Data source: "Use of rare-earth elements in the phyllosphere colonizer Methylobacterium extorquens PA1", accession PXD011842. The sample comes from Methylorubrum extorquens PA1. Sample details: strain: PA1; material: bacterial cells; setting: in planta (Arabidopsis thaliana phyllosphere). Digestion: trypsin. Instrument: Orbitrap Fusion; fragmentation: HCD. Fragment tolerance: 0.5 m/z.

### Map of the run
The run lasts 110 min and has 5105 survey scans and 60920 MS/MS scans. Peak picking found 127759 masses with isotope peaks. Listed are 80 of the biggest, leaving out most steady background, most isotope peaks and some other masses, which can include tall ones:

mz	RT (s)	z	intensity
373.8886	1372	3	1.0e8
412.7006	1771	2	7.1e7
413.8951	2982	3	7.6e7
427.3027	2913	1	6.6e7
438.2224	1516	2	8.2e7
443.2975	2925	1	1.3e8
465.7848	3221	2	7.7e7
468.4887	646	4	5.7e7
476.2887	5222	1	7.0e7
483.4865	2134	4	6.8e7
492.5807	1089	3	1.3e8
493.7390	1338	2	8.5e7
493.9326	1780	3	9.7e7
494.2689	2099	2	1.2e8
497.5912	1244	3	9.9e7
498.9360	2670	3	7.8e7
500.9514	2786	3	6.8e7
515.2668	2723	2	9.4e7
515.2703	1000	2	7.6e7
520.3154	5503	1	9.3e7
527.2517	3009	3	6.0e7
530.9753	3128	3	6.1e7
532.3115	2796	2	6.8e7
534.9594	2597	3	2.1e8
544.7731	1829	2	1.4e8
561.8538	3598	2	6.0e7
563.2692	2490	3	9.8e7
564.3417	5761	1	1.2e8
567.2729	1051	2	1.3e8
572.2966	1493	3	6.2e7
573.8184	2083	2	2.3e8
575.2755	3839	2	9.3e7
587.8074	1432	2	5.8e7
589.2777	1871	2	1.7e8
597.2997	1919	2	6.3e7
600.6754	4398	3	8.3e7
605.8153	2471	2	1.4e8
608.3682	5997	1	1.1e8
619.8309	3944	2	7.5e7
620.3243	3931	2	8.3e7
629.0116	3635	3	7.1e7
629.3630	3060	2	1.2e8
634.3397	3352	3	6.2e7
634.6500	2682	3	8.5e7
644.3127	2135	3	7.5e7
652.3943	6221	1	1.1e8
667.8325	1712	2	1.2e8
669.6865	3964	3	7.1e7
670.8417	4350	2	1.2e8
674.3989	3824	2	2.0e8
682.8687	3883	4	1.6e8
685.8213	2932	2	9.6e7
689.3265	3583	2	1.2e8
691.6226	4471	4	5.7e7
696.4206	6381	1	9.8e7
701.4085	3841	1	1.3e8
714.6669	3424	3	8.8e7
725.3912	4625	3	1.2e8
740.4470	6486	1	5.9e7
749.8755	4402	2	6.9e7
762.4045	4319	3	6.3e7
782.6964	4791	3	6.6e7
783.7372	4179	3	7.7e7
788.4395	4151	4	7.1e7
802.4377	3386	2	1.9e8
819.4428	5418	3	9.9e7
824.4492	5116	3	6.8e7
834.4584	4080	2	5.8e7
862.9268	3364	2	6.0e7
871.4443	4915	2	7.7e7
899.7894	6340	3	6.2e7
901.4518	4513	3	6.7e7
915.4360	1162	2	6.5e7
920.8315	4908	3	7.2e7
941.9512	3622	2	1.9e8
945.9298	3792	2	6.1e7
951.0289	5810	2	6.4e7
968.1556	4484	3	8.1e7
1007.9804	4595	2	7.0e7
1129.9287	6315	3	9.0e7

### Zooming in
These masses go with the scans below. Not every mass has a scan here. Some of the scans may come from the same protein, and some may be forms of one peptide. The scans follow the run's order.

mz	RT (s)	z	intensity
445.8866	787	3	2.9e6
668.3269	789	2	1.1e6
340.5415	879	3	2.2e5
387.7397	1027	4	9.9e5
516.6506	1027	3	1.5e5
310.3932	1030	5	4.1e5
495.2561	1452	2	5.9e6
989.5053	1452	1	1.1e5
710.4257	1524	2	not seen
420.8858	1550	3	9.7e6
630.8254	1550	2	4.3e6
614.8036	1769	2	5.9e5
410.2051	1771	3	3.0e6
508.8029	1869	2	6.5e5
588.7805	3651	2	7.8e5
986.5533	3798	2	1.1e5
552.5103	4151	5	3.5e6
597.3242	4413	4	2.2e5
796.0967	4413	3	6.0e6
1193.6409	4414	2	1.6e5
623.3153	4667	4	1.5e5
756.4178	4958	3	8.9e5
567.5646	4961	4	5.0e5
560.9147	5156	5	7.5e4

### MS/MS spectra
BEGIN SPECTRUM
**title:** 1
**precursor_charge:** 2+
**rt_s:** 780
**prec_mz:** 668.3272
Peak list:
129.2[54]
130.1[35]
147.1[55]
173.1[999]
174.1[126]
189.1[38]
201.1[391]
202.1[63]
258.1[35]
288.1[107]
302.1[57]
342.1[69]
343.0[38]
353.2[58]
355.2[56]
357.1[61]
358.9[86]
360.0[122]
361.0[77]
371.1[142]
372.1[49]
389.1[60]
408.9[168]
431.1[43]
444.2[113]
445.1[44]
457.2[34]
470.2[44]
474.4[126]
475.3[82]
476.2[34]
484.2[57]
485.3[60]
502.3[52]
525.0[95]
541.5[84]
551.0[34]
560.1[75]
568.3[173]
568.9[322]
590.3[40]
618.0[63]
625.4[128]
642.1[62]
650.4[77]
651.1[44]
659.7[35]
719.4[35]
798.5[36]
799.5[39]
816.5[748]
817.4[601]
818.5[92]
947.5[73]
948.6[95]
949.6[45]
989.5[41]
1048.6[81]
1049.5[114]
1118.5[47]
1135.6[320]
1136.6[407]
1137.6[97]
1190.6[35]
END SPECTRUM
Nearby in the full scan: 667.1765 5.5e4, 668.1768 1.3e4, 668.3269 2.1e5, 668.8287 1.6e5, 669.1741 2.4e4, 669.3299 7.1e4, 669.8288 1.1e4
Proposed peptide: TVSTMPEDKAEK 0.99
Peak identities:
129.2  y1-H2O
147.1  y1
173.1  a2
201.1  b2
258.1  y2-H2O
288.1  b3
371.1  b4-H2O
372.1  b4-H2O isotope
389.1  b4
408.9  y7++
457.2  y4-H2O
474.4  y8++
475.3  y4
476.2  y4 isotope
502.3  b5-H2O
525.0  y9++
568.3  y10++
590.3  y5
618.0  y11++
719.4  y6
798.5  y7-H2O
799.5  y7-NH3
816.5  y7
947.5  y8
989.5  b9
1048.6  y9
1118.5  y10-NH3
1135.6  y10

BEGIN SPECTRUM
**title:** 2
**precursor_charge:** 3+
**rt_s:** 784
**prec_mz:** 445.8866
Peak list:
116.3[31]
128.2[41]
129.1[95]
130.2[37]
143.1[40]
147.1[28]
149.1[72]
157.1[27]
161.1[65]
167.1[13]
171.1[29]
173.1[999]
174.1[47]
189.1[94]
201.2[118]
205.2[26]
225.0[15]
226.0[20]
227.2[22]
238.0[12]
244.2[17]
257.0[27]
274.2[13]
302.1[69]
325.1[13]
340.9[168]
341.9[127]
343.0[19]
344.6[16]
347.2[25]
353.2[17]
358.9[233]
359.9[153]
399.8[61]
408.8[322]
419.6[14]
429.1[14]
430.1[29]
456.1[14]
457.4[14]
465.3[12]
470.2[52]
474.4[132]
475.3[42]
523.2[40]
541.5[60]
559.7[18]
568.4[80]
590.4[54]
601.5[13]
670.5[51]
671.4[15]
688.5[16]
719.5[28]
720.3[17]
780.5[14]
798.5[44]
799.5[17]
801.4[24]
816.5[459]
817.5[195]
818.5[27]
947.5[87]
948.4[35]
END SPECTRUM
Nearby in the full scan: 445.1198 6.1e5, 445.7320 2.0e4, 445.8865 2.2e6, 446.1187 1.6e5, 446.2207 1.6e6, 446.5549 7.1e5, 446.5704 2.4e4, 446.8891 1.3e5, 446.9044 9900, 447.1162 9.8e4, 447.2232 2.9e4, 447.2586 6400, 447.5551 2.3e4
Same neutral mass as scan 1, in a different charge state and at about the same time. Shared peaks include that scan's y1, y5, y6, y7, y7++, y8, y8++ and y10++.
Proposed peptide: TVSTMPEDKAEK 0.99
Peak identities:
129.1  y1-H2O
147.1  y1
173.1  a2
201.2  b2
347.2  y3
399.8  y7-H2O++
408.8  y7++
474.4  y8++
568.4  y10++
590.4  y5
719.5  y6
720.3  y6 isotope
798.5  y7-H2O
799.5  y7-H2O isotope
816.5  y7
817.5  y7 isotope
947.5  y8
948.4  y8 isotope

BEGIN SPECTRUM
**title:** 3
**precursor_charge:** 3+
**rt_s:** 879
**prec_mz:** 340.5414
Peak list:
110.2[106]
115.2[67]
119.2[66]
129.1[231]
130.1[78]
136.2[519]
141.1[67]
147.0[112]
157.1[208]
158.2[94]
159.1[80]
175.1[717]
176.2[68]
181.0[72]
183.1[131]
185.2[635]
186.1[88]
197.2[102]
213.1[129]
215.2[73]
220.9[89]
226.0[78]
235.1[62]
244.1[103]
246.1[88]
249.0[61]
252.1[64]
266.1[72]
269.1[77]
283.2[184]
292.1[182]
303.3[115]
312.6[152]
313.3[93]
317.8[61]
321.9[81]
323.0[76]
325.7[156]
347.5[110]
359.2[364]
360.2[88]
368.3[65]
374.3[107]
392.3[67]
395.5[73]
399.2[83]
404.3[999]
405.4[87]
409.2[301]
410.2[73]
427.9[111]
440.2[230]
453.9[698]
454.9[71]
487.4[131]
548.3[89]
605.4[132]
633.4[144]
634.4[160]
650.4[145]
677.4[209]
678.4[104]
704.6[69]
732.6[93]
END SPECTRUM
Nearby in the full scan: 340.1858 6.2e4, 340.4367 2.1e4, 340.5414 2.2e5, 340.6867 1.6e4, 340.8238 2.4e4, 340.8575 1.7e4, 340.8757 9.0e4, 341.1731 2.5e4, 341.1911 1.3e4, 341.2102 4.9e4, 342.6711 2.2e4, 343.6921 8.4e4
Proposed peptide: IVIERPHR 0.98
Peak identities:
110.2  immonium H
157.1  y1-H2O or y2++
175.1  y1
185.2  a2
213.1  b2
283.2  y4++
404.3  y6++
409.2  y3
410.2  y3 isotope
453.9  y7++

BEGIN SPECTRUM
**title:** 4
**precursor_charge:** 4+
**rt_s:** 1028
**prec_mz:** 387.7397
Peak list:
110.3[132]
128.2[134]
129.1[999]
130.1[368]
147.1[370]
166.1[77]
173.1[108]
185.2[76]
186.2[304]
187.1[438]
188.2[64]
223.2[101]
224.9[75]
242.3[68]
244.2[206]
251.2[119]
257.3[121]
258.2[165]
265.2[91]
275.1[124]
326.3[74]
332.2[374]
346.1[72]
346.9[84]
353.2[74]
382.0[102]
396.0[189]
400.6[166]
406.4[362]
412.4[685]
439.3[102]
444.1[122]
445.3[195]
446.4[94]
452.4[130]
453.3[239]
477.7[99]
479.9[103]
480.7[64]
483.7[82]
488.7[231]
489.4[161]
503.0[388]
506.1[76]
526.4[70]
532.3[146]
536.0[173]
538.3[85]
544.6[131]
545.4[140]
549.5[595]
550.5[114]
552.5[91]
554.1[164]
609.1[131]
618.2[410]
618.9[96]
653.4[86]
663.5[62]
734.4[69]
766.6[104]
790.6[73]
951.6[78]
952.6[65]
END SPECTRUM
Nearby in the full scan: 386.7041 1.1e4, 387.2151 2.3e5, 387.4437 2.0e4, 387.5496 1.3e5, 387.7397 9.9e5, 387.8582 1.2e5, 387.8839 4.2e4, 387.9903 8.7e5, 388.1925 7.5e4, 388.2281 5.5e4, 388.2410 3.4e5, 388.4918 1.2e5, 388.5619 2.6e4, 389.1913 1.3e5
Proposed peptide: VTIHSGRPGVVIGKK 0.99
Peak identities:
110.3  immonium H
129.1  y1-H2O
147.1  y1
173.1  a2
223.2  y4++
258.2  y2-NH3
275.1  y2
332.2  y3
406.4  b12+++
412.4  y12+++
445.3  y4
453.3  b9++
477.7  y9++ or y14-H2O+++
483.7  y14+++
503.0  b10++
506.1  y10++
526.4  y5-H2O
538.3  b5
549.5  y11++
552.5  b11++
609.1  b12++ or y12-H2O++
618.2  y12++
734.4  b7-NH3

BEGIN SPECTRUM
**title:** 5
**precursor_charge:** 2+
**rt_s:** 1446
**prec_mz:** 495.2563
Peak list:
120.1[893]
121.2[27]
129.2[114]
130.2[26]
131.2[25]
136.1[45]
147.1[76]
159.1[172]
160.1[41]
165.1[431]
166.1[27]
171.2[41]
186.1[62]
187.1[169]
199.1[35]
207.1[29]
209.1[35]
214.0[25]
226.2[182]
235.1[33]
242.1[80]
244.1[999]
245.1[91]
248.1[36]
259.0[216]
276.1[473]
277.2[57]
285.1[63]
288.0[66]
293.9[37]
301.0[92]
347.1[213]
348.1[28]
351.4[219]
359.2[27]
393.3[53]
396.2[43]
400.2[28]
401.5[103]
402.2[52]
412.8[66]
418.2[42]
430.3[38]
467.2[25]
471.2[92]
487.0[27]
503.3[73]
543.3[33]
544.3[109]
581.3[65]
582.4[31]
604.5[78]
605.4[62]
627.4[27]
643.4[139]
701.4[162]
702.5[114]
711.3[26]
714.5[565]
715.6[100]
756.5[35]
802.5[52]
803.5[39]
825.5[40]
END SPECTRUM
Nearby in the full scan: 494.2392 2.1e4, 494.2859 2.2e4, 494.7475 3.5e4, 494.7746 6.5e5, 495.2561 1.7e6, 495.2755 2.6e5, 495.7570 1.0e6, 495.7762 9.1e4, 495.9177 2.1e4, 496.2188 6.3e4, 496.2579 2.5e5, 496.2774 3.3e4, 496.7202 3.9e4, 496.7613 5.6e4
Proposed peptide: FQAVNADPK 0.99
Peak identities:
129.2  y1-H2O
147.1  y1
226.2  y2-H2O
244.1  y2
248.1  a2
259.0  b2-NH3
276.1  b2
347.1  b3
359.2  y3
430.3  y4
543.3  b5-NH3
544.3  y5
643.4  y6
714.5  y7
715.6  y7 isotope

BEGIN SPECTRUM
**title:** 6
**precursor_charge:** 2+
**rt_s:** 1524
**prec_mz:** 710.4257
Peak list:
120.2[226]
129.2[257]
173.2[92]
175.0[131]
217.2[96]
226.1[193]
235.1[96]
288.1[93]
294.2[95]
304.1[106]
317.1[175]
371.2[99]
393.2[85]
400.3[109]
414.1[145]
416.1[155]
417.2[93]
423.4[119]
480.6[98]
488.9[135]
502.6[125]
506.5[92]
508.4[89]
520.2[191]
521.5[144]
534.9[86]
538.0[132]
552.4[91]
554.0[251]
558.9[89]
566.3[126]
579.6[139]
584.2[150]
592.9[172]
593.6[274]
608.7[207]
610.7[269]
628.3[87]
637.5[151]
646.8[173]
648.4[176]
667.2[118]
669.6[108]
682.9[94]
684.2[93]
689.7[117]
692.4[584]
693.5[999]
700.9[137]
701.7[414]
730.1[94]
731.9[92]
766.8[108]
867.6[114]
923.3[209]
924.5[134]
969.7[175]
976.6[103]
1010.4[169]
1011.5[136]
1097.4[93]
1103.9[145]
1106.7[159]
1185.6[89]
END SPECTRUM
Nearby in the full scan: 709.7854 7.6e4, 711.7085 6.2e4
Proposed peptide: VTIHSGRPGVVIGK 0.99
Peak identities:
129.2  y1-H2O
173.2  a2
317.1  y3
423.4  a4
520.2  b5-H2O
554.0  y11++
610.7  y12++
669.6  y7
701.7  precursor-H2O++
969.7  y10
1106.7  y11

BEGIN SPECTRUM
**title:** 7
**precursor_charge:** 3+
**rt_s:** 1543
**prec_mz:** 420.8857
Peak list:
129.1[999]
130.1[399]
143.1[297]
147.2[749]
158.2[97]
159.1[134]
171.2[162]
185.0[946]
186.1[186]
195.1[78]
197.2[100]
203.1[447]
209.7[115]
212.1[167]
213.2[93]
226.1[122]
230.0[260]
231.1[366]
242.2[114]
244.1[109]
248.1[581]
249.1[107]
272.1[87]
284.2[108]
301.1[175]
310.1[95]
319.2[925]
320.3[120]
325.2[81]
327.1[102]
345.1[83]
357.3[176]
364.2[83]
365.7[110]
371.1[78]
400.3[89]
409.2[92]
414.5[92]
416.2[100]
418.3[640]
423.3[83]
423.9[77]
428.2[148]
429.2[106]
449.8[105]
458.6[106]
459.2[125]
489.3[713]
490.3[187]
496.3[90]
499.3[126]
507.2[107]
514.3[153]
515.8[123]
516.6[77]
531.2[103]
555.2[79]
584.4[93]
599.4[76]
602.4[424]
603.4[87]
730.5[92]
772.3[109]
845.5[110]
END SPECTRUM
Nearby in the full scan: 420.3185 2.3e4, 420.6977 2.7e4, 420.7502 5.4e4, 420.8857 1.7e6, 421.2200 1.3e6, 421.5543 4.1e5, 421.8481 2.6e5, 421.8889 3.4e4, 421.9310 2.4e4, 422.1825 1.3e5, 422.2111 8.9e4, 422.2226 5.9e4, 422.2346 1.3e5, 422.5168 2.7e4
Proposed peptide: DDNADKLAVATK 0.99
Peak identities:
129.1  y1-H2O
147.2  y1
203.1  a2
209.7  y4++
231.1  b2
248.1  y2
319.2  y3
327.1  b3-H2O
345.1  b3
365.7  y7++
400.3  y4-H2O
416.2  b4
418.3  y4
423.3  y8++
489.3  y5
490.3  y5 isotope
507.2  b10++
515.8  y10++
531.2  b5
602.4  y6
603.4  y6 isotope
730.5  y7
772.3  b7
845.5  y8

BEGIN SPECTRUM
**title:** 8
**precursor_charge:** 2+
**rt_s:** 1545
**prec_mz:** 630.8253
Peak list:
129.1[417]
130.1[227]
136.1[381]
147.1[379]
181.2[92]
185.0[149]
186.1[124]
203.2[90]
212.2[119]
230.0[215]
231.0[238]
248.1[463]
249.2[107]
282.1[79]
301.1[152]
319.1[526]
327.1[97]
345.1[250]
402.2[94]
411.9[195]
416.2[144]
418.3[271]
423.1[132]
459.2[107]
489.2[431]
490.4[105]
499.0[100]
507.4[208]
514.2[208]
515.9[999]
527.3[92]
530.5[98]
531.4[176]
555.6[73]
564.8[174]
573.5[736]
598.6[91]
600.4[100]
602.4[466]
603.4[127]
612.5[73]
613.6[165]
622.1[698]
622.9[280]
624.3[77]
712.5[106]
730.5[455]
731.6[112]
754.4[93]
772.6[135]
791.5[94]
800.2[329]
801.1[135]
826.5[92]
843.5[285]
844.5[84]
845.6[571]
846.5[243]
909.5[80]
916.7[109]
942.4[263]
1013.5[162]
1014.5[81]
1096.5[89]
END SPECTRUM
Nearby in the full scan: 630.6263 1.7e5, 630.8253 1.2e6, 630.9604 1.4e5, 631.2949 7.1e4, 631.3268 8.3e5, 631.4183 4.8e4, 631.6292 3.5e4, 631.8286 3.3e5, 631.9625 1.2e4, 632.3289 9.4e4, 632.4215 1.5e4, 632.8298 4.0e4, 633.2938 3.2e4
Same neutral mass as scan 7, in a different charge state and at about the same time. Recurring here: scan 7's y2, y3, y4, y5, y6, y7, y8 and y10++.
Proposed peptide: DDNADKLAVATK 0.99
Peak identities:
129.1  y1-H2O
147.1  y1
231.0  b2
248.1  y2
301.1  y3-H2O
319.1  y3
327.1  b3-H2O
345.1  b3
416.2  b4
418.3  y4
489.2  y5
490.4  y5 isotope
514.2  b5-NH3
515.9  y10++
573.5  y11++
602.4  y6
603.4  y6 isotope
622.1  precursor-H2O++
730.5  y7
731.6  y7 isotope
843.5  b8
844.5  b8 isotope
845.6  y8
846.5  y8 isotope
916.7  y9
942.4  b9
1013.5  b10 or y10-NH3
1096.5  b11-H2O

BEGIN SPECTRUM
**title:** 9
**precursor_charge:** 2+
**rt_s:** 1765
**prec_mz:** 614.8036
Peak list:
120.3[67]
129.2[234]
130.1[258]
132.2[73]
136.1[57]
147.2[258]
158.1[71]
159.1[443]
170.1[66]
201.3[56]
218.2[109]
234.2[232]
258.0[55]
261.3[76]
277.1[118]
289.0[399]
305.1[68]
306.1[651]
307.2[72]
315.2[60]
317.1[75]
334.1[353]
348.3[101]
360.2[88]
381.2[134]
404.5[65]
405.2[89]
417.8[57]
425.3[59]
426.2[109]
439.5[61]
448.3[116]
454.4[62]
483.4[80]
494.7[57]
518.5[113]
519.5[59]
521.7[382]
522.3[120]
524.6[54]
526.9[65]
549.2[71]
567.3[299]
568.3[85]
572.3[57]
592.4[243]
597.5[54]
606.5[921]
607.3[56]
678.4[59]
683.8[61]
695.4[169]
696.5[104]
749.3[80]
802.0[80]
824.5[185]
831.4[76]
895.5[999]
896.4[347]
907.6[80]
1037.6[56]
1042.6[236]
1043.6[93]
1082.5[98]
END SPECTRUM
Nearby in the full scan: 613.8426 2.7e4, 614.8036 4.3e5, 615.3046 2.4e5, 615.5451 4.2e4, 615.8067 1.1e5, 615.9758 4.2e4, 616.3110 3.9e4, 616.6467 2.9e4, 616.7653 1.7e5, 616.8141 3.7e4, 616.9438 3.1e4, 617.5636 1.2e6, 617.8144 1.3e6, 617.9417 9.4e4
Proposed peptide: WFAEKGEYAK 0.99
Peak identities:
129.2  y1-H2O
130.1  y1-NH3
136.1  immonium Y
147.2  y1
218.2  y2
306.1  a2
317.1  b2-NH3
334.1  b2
348.3  y6++
360.2  b6++
381.2  y3
405.2  b3
448.3  y8++
521.7  y9++
549.2  y5-H2O
567.3  y5
568.3  y5 isotope
678.4  y6-NH3
695.4  y6
824.5  y7
831.4  b7-NH3
895.5  y8
896.4  y8 isotope
1042.6  y9
1043.6  y9 isotope
1082.5  b9

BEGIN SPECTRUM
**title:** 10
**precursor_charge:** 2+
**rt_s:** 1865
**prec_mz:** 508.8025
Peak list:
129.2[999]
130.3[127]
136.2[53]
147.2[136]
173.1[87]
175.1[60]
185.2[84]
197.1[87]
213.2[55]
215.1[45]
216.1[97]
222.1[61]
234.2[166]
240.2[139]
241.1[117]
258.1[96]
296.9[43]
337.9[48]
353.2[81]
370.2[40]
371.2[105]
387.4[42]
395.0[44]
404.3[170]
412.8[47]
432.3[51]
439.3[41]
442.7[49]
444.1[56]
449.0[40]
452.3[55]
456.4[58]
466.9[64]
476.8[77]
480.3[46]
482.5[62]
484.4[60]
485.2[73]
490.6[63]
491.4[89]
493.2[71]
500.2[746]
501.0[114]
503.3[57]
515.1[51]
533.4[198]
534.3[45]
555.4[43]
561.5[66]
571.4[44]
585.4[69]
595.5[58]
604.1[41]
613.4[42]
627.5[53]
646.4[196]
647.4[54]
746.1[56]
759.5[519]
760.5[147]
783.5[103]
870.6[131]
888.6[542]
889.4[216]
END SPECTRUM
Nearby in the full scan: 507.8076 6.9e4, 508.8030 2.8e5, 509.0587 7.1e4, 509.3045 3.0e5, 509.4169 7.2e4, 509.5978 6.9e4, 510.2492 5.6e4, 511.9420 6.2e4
Proposed peptide: KELLEGLSK 0.99
Peak identities:
129.2  y1-H2O
147.2  y1
216.1  y2-H2O
234.2  y2
240.2  b2-H2O
258.1  b2
353.2  b3-H2O
371.2  b3
387.4  y4-NH3
404.3  y4
484.4  b4
500.2  precursor-H2O++
533.4  y5
534.3  y5 isotope
585.4  a5
595.5  b5-H2O
613.4  b5
646.4  y6
647.4  y6 isotope
759.5  y7
760.5  y7 isotope
783.5  b7
870.6  b8
888.6  y8
889.4  y8 isotope

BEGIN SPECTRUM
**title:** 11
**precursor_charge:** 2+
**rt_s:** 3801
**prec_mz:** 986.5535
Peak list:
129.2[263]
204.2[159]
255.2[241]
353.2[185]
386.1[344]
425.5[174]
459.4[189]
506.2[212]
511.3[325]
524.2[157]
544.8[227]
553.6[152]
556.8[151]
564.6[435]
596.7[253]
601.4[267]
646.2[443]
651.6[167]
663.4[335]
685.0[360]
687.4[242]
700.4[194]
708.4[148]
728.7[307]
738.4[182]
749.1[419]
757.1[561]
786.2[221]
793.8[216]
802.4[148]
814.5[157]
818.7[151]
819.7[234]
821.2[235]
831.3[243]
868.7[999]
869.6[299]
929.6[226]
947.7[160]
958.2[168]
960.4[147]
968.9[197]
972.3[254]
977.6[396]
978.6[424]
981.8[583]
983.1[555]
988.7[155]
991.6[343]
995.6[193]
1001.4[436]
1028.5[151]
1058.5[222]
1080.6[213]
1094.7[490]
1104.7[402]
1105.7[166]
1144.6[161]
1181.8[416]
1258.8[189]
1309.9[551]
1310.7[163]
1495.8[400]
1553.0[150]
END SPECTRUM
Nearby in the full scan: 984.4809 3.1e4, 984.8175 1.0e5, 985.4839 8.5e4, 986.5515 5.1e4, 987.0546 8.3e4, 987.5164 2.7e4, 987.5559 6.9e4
Proposed peptide: SFGKGSVQSIIPLGGQGALR 0.99
Peak identities:
459.4  b5-H2O
601.4  y6
663.4  b7
868.7  y9
869.6  y9 isotope
977.6  precursor-H2O++
981.8  y10
991.6  b10
1094.7  y11
1104.7  b11
1105.7  b11 isotope
1181.8  y12
1309.9  y13
1495.8  y15
1553.0  y16

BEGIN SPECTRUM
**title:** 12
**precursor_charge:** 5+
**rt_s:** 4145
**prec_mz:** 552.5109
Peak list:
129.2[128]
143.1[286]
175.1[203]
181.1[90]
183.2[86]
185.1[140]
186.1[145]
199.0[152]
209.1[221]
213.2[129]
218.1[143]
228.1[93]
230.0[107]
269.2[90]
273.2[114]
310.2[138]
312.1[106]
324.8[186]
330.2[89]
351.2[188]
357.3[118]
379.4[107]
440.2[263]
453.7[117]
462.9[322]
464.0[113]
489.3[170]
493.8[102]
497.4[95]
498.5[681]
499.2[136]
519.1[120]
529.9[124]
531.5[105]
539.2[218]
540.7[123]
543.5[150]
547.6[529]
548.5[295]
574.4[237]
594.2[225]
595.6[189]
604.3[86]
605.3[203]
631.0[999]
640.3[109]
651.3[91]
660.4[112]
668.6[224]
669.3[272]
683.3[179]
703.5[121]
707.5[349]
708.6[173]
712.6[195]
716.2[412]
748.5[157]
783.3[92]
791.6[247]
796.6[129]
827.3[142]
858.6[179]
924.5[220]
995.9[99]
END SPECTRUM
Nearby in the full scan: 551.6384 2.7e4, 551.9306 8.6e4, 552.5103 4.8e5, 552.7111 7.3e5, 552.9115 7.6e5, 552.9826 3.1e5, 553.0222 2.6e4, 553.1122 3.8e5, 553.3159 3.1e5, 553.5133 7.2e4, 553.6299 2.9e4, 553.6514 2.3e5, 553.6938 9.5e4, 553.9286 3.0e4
Proposed peptide: GKPIVVLVN[Deamidated]GGAASASEIVAGALQDHKR 0.40
Peak identities:
175.1  y1
186.1  b2
440.2  y3
462.9  y8++
498.5  y9++
547.6  y10++
604.3  y11++
668.6  b15++
683.3  y5
707.5  b7
708.6  b7 isotope
791.6  y15++
924.5  y8

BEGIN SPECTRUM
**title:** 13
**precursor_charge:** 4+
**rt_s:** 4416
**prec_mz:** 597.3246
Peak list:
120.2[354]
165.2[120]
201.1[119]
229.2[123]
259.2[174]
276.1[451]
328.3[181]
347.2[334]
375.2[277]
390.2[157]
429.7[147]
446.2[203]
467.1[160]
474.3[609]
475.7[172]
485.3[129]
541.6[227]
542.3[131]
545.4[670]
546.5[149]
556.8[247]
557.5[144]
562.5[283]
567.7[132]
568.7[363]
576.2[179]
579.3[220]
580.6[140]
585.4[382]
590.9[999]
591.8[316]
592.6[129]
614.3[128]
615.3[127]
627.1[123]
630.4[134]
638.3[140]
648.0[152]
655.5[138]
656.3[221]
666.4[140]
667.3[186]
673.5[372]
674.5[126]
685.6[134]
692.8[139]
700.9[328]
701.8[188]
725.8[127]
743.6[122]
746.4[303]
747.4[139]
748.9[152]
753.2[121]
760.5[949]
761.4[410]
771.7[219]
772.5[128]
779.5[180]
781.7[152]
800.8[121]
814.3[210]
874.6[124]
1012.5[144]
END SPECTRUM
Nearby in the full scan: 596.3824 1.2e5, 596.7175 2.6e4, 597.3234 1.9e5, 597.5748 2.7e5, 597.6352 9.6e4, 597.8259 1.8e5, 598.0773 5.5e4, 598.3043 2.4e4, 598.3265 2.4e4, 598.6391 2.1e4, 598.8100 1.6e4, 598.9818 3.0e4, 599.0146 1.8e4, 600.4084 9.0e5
Proposed peptide: FQAVNADPKSEVNLLSQAVVTR 0.98
Peak identities:
120.2  immonium F
259.2  y2-NH3 or b2-NH3
276.1  b2 or y2
347.2  b3
375.2  y3
446.2  b4
474.3  y4
542.3  b5-H2O
545.4  y5
546.5  y5 isotope
614.3  b6-NH3
648.0  y18+++
673.5  y6
674.5  y6 isotope
700.9  b13++
746.4  b7
747.4  b7 isotope
760.5  y7
761.4  y7 isotope

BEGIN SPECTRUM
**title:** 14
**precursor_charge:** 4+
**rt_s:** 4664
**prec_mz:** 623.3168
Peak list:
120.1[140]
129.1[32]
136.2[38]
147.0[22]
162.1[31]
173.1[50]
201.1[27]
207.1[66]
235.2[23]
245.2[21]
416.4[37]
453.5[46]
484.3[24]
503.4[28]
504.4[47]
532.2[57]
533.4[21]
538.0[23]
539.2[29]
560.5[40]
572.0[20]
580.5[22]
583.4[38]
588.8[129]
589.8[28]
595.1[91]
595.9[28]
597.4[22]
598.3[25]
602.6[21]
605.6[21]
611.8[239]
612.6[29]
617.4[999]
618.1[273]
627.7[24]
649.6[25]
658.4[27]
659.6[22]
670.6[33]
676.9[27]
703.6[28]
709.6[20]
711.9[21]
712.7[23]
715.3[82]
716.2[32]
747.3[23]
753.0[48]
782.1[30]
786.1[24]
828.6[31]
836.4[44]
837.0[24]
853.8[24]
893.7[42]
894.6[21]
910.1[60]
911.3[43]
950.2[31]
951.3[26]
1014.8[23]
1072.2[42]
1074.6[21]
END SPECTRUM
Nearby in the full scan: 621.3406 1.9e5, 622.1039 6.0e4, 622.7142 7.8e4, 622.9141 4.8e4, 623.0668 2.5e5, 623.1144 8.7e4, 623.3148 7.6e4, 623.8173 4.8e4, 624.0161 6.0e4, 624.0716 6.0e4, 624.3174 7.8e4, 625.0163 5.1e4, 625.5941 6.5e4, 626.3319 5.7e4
Proposed peptide: FSLDELNQLDKIYEDKTYQK 0.98
Peak identities:
120.1  immonium F
136.2  immonium Y
147.0  y1
207.1  a2
235.2  b2
539.2  y4
658.4  y10++
715.3  y17+++
836.4  y13++
950.2  y15++
1072.2  y17++
1074.6  y8

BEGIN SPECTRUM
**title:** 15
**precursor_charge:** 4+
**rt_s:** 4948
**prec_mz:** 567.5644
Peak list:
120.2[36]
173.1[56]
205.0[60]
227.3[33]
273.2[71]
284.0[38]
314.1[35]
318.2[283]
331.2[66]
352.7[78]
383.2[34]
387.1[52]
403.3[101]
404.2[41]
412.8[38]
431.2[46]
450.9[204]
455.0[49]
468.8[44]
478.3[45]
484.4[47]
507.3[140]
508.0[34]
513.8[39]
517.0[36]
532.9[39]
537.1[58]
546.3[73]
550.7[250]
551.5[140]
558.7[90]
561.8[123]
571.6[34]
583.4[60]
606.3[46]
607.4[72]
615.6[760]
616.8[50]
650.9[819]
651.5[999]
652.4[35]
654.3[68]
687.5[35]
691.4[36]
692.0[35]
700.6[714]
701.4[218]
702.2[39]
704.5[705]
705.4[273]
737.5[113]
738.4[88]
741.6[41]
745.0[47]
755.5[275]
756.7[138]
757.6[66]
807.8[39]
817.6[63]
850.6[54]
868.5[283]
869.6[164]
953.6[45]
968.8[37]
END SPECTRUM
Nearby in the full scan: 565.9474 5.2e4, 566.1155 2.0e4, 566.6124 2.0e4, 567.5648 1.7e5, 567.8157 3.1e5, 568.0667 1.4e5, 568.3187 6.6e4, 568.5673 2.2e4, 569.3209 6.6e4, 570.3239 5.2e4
Proposed peptide: KPEIDATLVAESIAQQLERR 0.99
Peak identities:
331.2  y2
450.9  y7++
507.3  y8++
550.7  y9++
583.4  b5
615.6  y10++
650.9  y11++
654.3  b6
700.6  y12++
737.5  b7-H2O
755.5  b7
868.5  b8
869.6  b8 isotope

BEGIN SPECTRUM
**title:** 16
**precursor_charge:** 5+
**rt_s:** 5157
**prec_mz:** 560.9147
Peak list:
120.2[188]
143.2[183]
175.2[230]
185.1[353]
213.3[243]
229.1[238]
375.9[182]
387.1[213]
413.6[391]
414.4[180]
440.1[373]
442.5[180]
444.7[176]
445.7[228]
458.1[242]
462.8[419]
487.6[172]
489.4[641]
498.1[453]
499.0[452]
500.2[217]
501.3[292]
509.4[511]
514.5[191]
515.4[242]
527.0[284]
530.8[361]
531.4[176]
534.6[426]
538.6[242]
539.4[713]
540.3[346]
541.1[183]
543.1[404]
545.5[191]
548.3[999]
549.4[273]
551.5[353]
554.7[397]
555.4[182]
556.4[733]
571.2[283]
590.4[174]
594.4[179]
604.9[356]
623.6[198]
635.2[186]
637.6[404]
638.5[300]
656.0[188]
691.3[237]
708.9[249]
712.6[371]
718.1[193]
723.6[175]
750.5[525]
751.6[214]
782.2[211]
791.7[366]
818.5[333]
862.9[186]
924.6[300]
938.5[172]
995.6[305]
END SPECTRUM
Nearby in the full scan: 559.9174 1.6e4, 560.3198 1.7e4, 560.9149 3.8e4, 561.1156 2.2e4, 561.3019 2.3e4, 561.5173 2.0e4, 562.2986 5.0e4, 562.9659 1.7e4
Proposed peptide: [Carbamyl]-GKPIVVLVNGGAASASEIVAGALQDHKR 0.80
Peak identities:
175.2  y1
229.1  b2
375.9  b7++
440.1  y3
462.8  y8++
539.4  b11++
555.4  y4
637.6  b6
712.6  y13++
750.5  b7
751.6  b7 isotope
791.7  y15++
862.9  y17++
924.6  y8
995.6  y9

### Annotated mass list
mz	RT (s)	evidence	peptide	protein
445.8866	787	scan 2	TVSTMPEDKAEK	DUF2059 domain-containing protein (A0A1S1NYZ1)
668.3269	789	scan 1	TVSTMPEDKAEK	DUF2059 domain-containing protein (A0A1S1NYZ1)
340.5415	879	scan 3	IVIERPHR	rpsC
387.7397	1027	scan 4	VTIHSGRPGVVIGKK	rpsC
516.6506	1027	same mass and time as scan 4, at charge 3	VTIHSGRPGVVIGKK	rpsC
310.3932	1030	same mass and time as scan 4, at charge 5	VTIHSGRPGVVIGKK	rpsC
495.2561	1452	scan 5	FQAVNADPK	DUF2059 domain-containing protein (A0A1S1NYZ1)
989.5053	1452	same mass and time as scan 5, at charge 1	FQAVNADPK	DUF2059 domain-containing protein (A0A1S1NYZ1)
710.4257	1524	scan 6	VTIHSGRPGVVIGK	rpsC
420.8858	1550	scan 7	DDNADKLAVATK	DUF2059 domain-containing protein (A0A1S1NYZ1)
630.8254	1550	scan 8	DDNADKLAVATK	DUF2059 domain-containing protein (A0A1S1NYZ1)
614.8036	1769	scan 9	WFAEKGEYAK	rpsC
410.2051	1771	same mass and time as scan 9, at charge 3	WFAEKGEYAK	rpsC
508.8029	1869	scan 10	KELLEGLSK	DUF2059 domain-containing protein (A0A1S1NYZ1)
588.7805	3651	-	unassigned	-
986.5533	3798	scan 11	SFGKGSVQSIIPLGGQGALR	Peptidase S41 (A0A1S1NZK6)
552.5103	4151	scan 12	GKPIVVLVN[Deamidated]GGAASASEIVAGALQDHKR (only a guess)	Peptidase S41 (A0A1S1NZK6), if the peptide is right
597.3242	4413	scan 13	FQAVNADPKSEVNLLSQAVVTR	DUF2059 domain-containing protein (A0A1S1NYZ1)
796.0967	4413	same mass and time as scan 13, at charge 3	FQAVNADPKSEVNLLSQAVVTR	DUF2059 domain-containing protein (A0A1S1NYZ1)
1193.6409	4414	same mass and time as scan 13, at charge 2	FQAVNADPKSEVNLLSQAVVTR	DUF2059 domain-containing protein (A0A1S1NYZ1)
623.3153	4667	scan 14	FSLDELNQLDKIYEDKTYQK	DUF2059 domain-containing protein (A0A1S1NYZ1)
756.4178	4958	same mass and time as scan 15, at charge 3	KPEIDATLVAESIAQQLERR	rpsC
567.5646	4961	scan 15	KPEIDATLVAESIAQQLERR	rpsC
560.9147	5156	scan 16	[Carbamyl]-GKPIVVLVNGGAASASEIVAGALQDHKR (uncertain)	Peptidase S41 (A0A1S1NZK6), if the peptide is right

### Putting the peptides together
- Scans 1, 2, 5, 7, 8, 10, 13 and 14: 6 peptides of DUF2059 domain-containing protein (BK022_15545, A0A1S1NYZ1, Methylorubrum extorquens). These scans cover residues 23-34, 55-66, 80-88 and 94-135 of its 165 residues.
- Scans 3, 4, 6, 9 and 15: 5 peptides of Small ribosomal subunit protein uS3 (rpsC, A0A1S1P4Z3, Methylorubrum extorquens). These scans cover residues 22-31, 55-62, 66-80 and 108-127 of its 248 residues.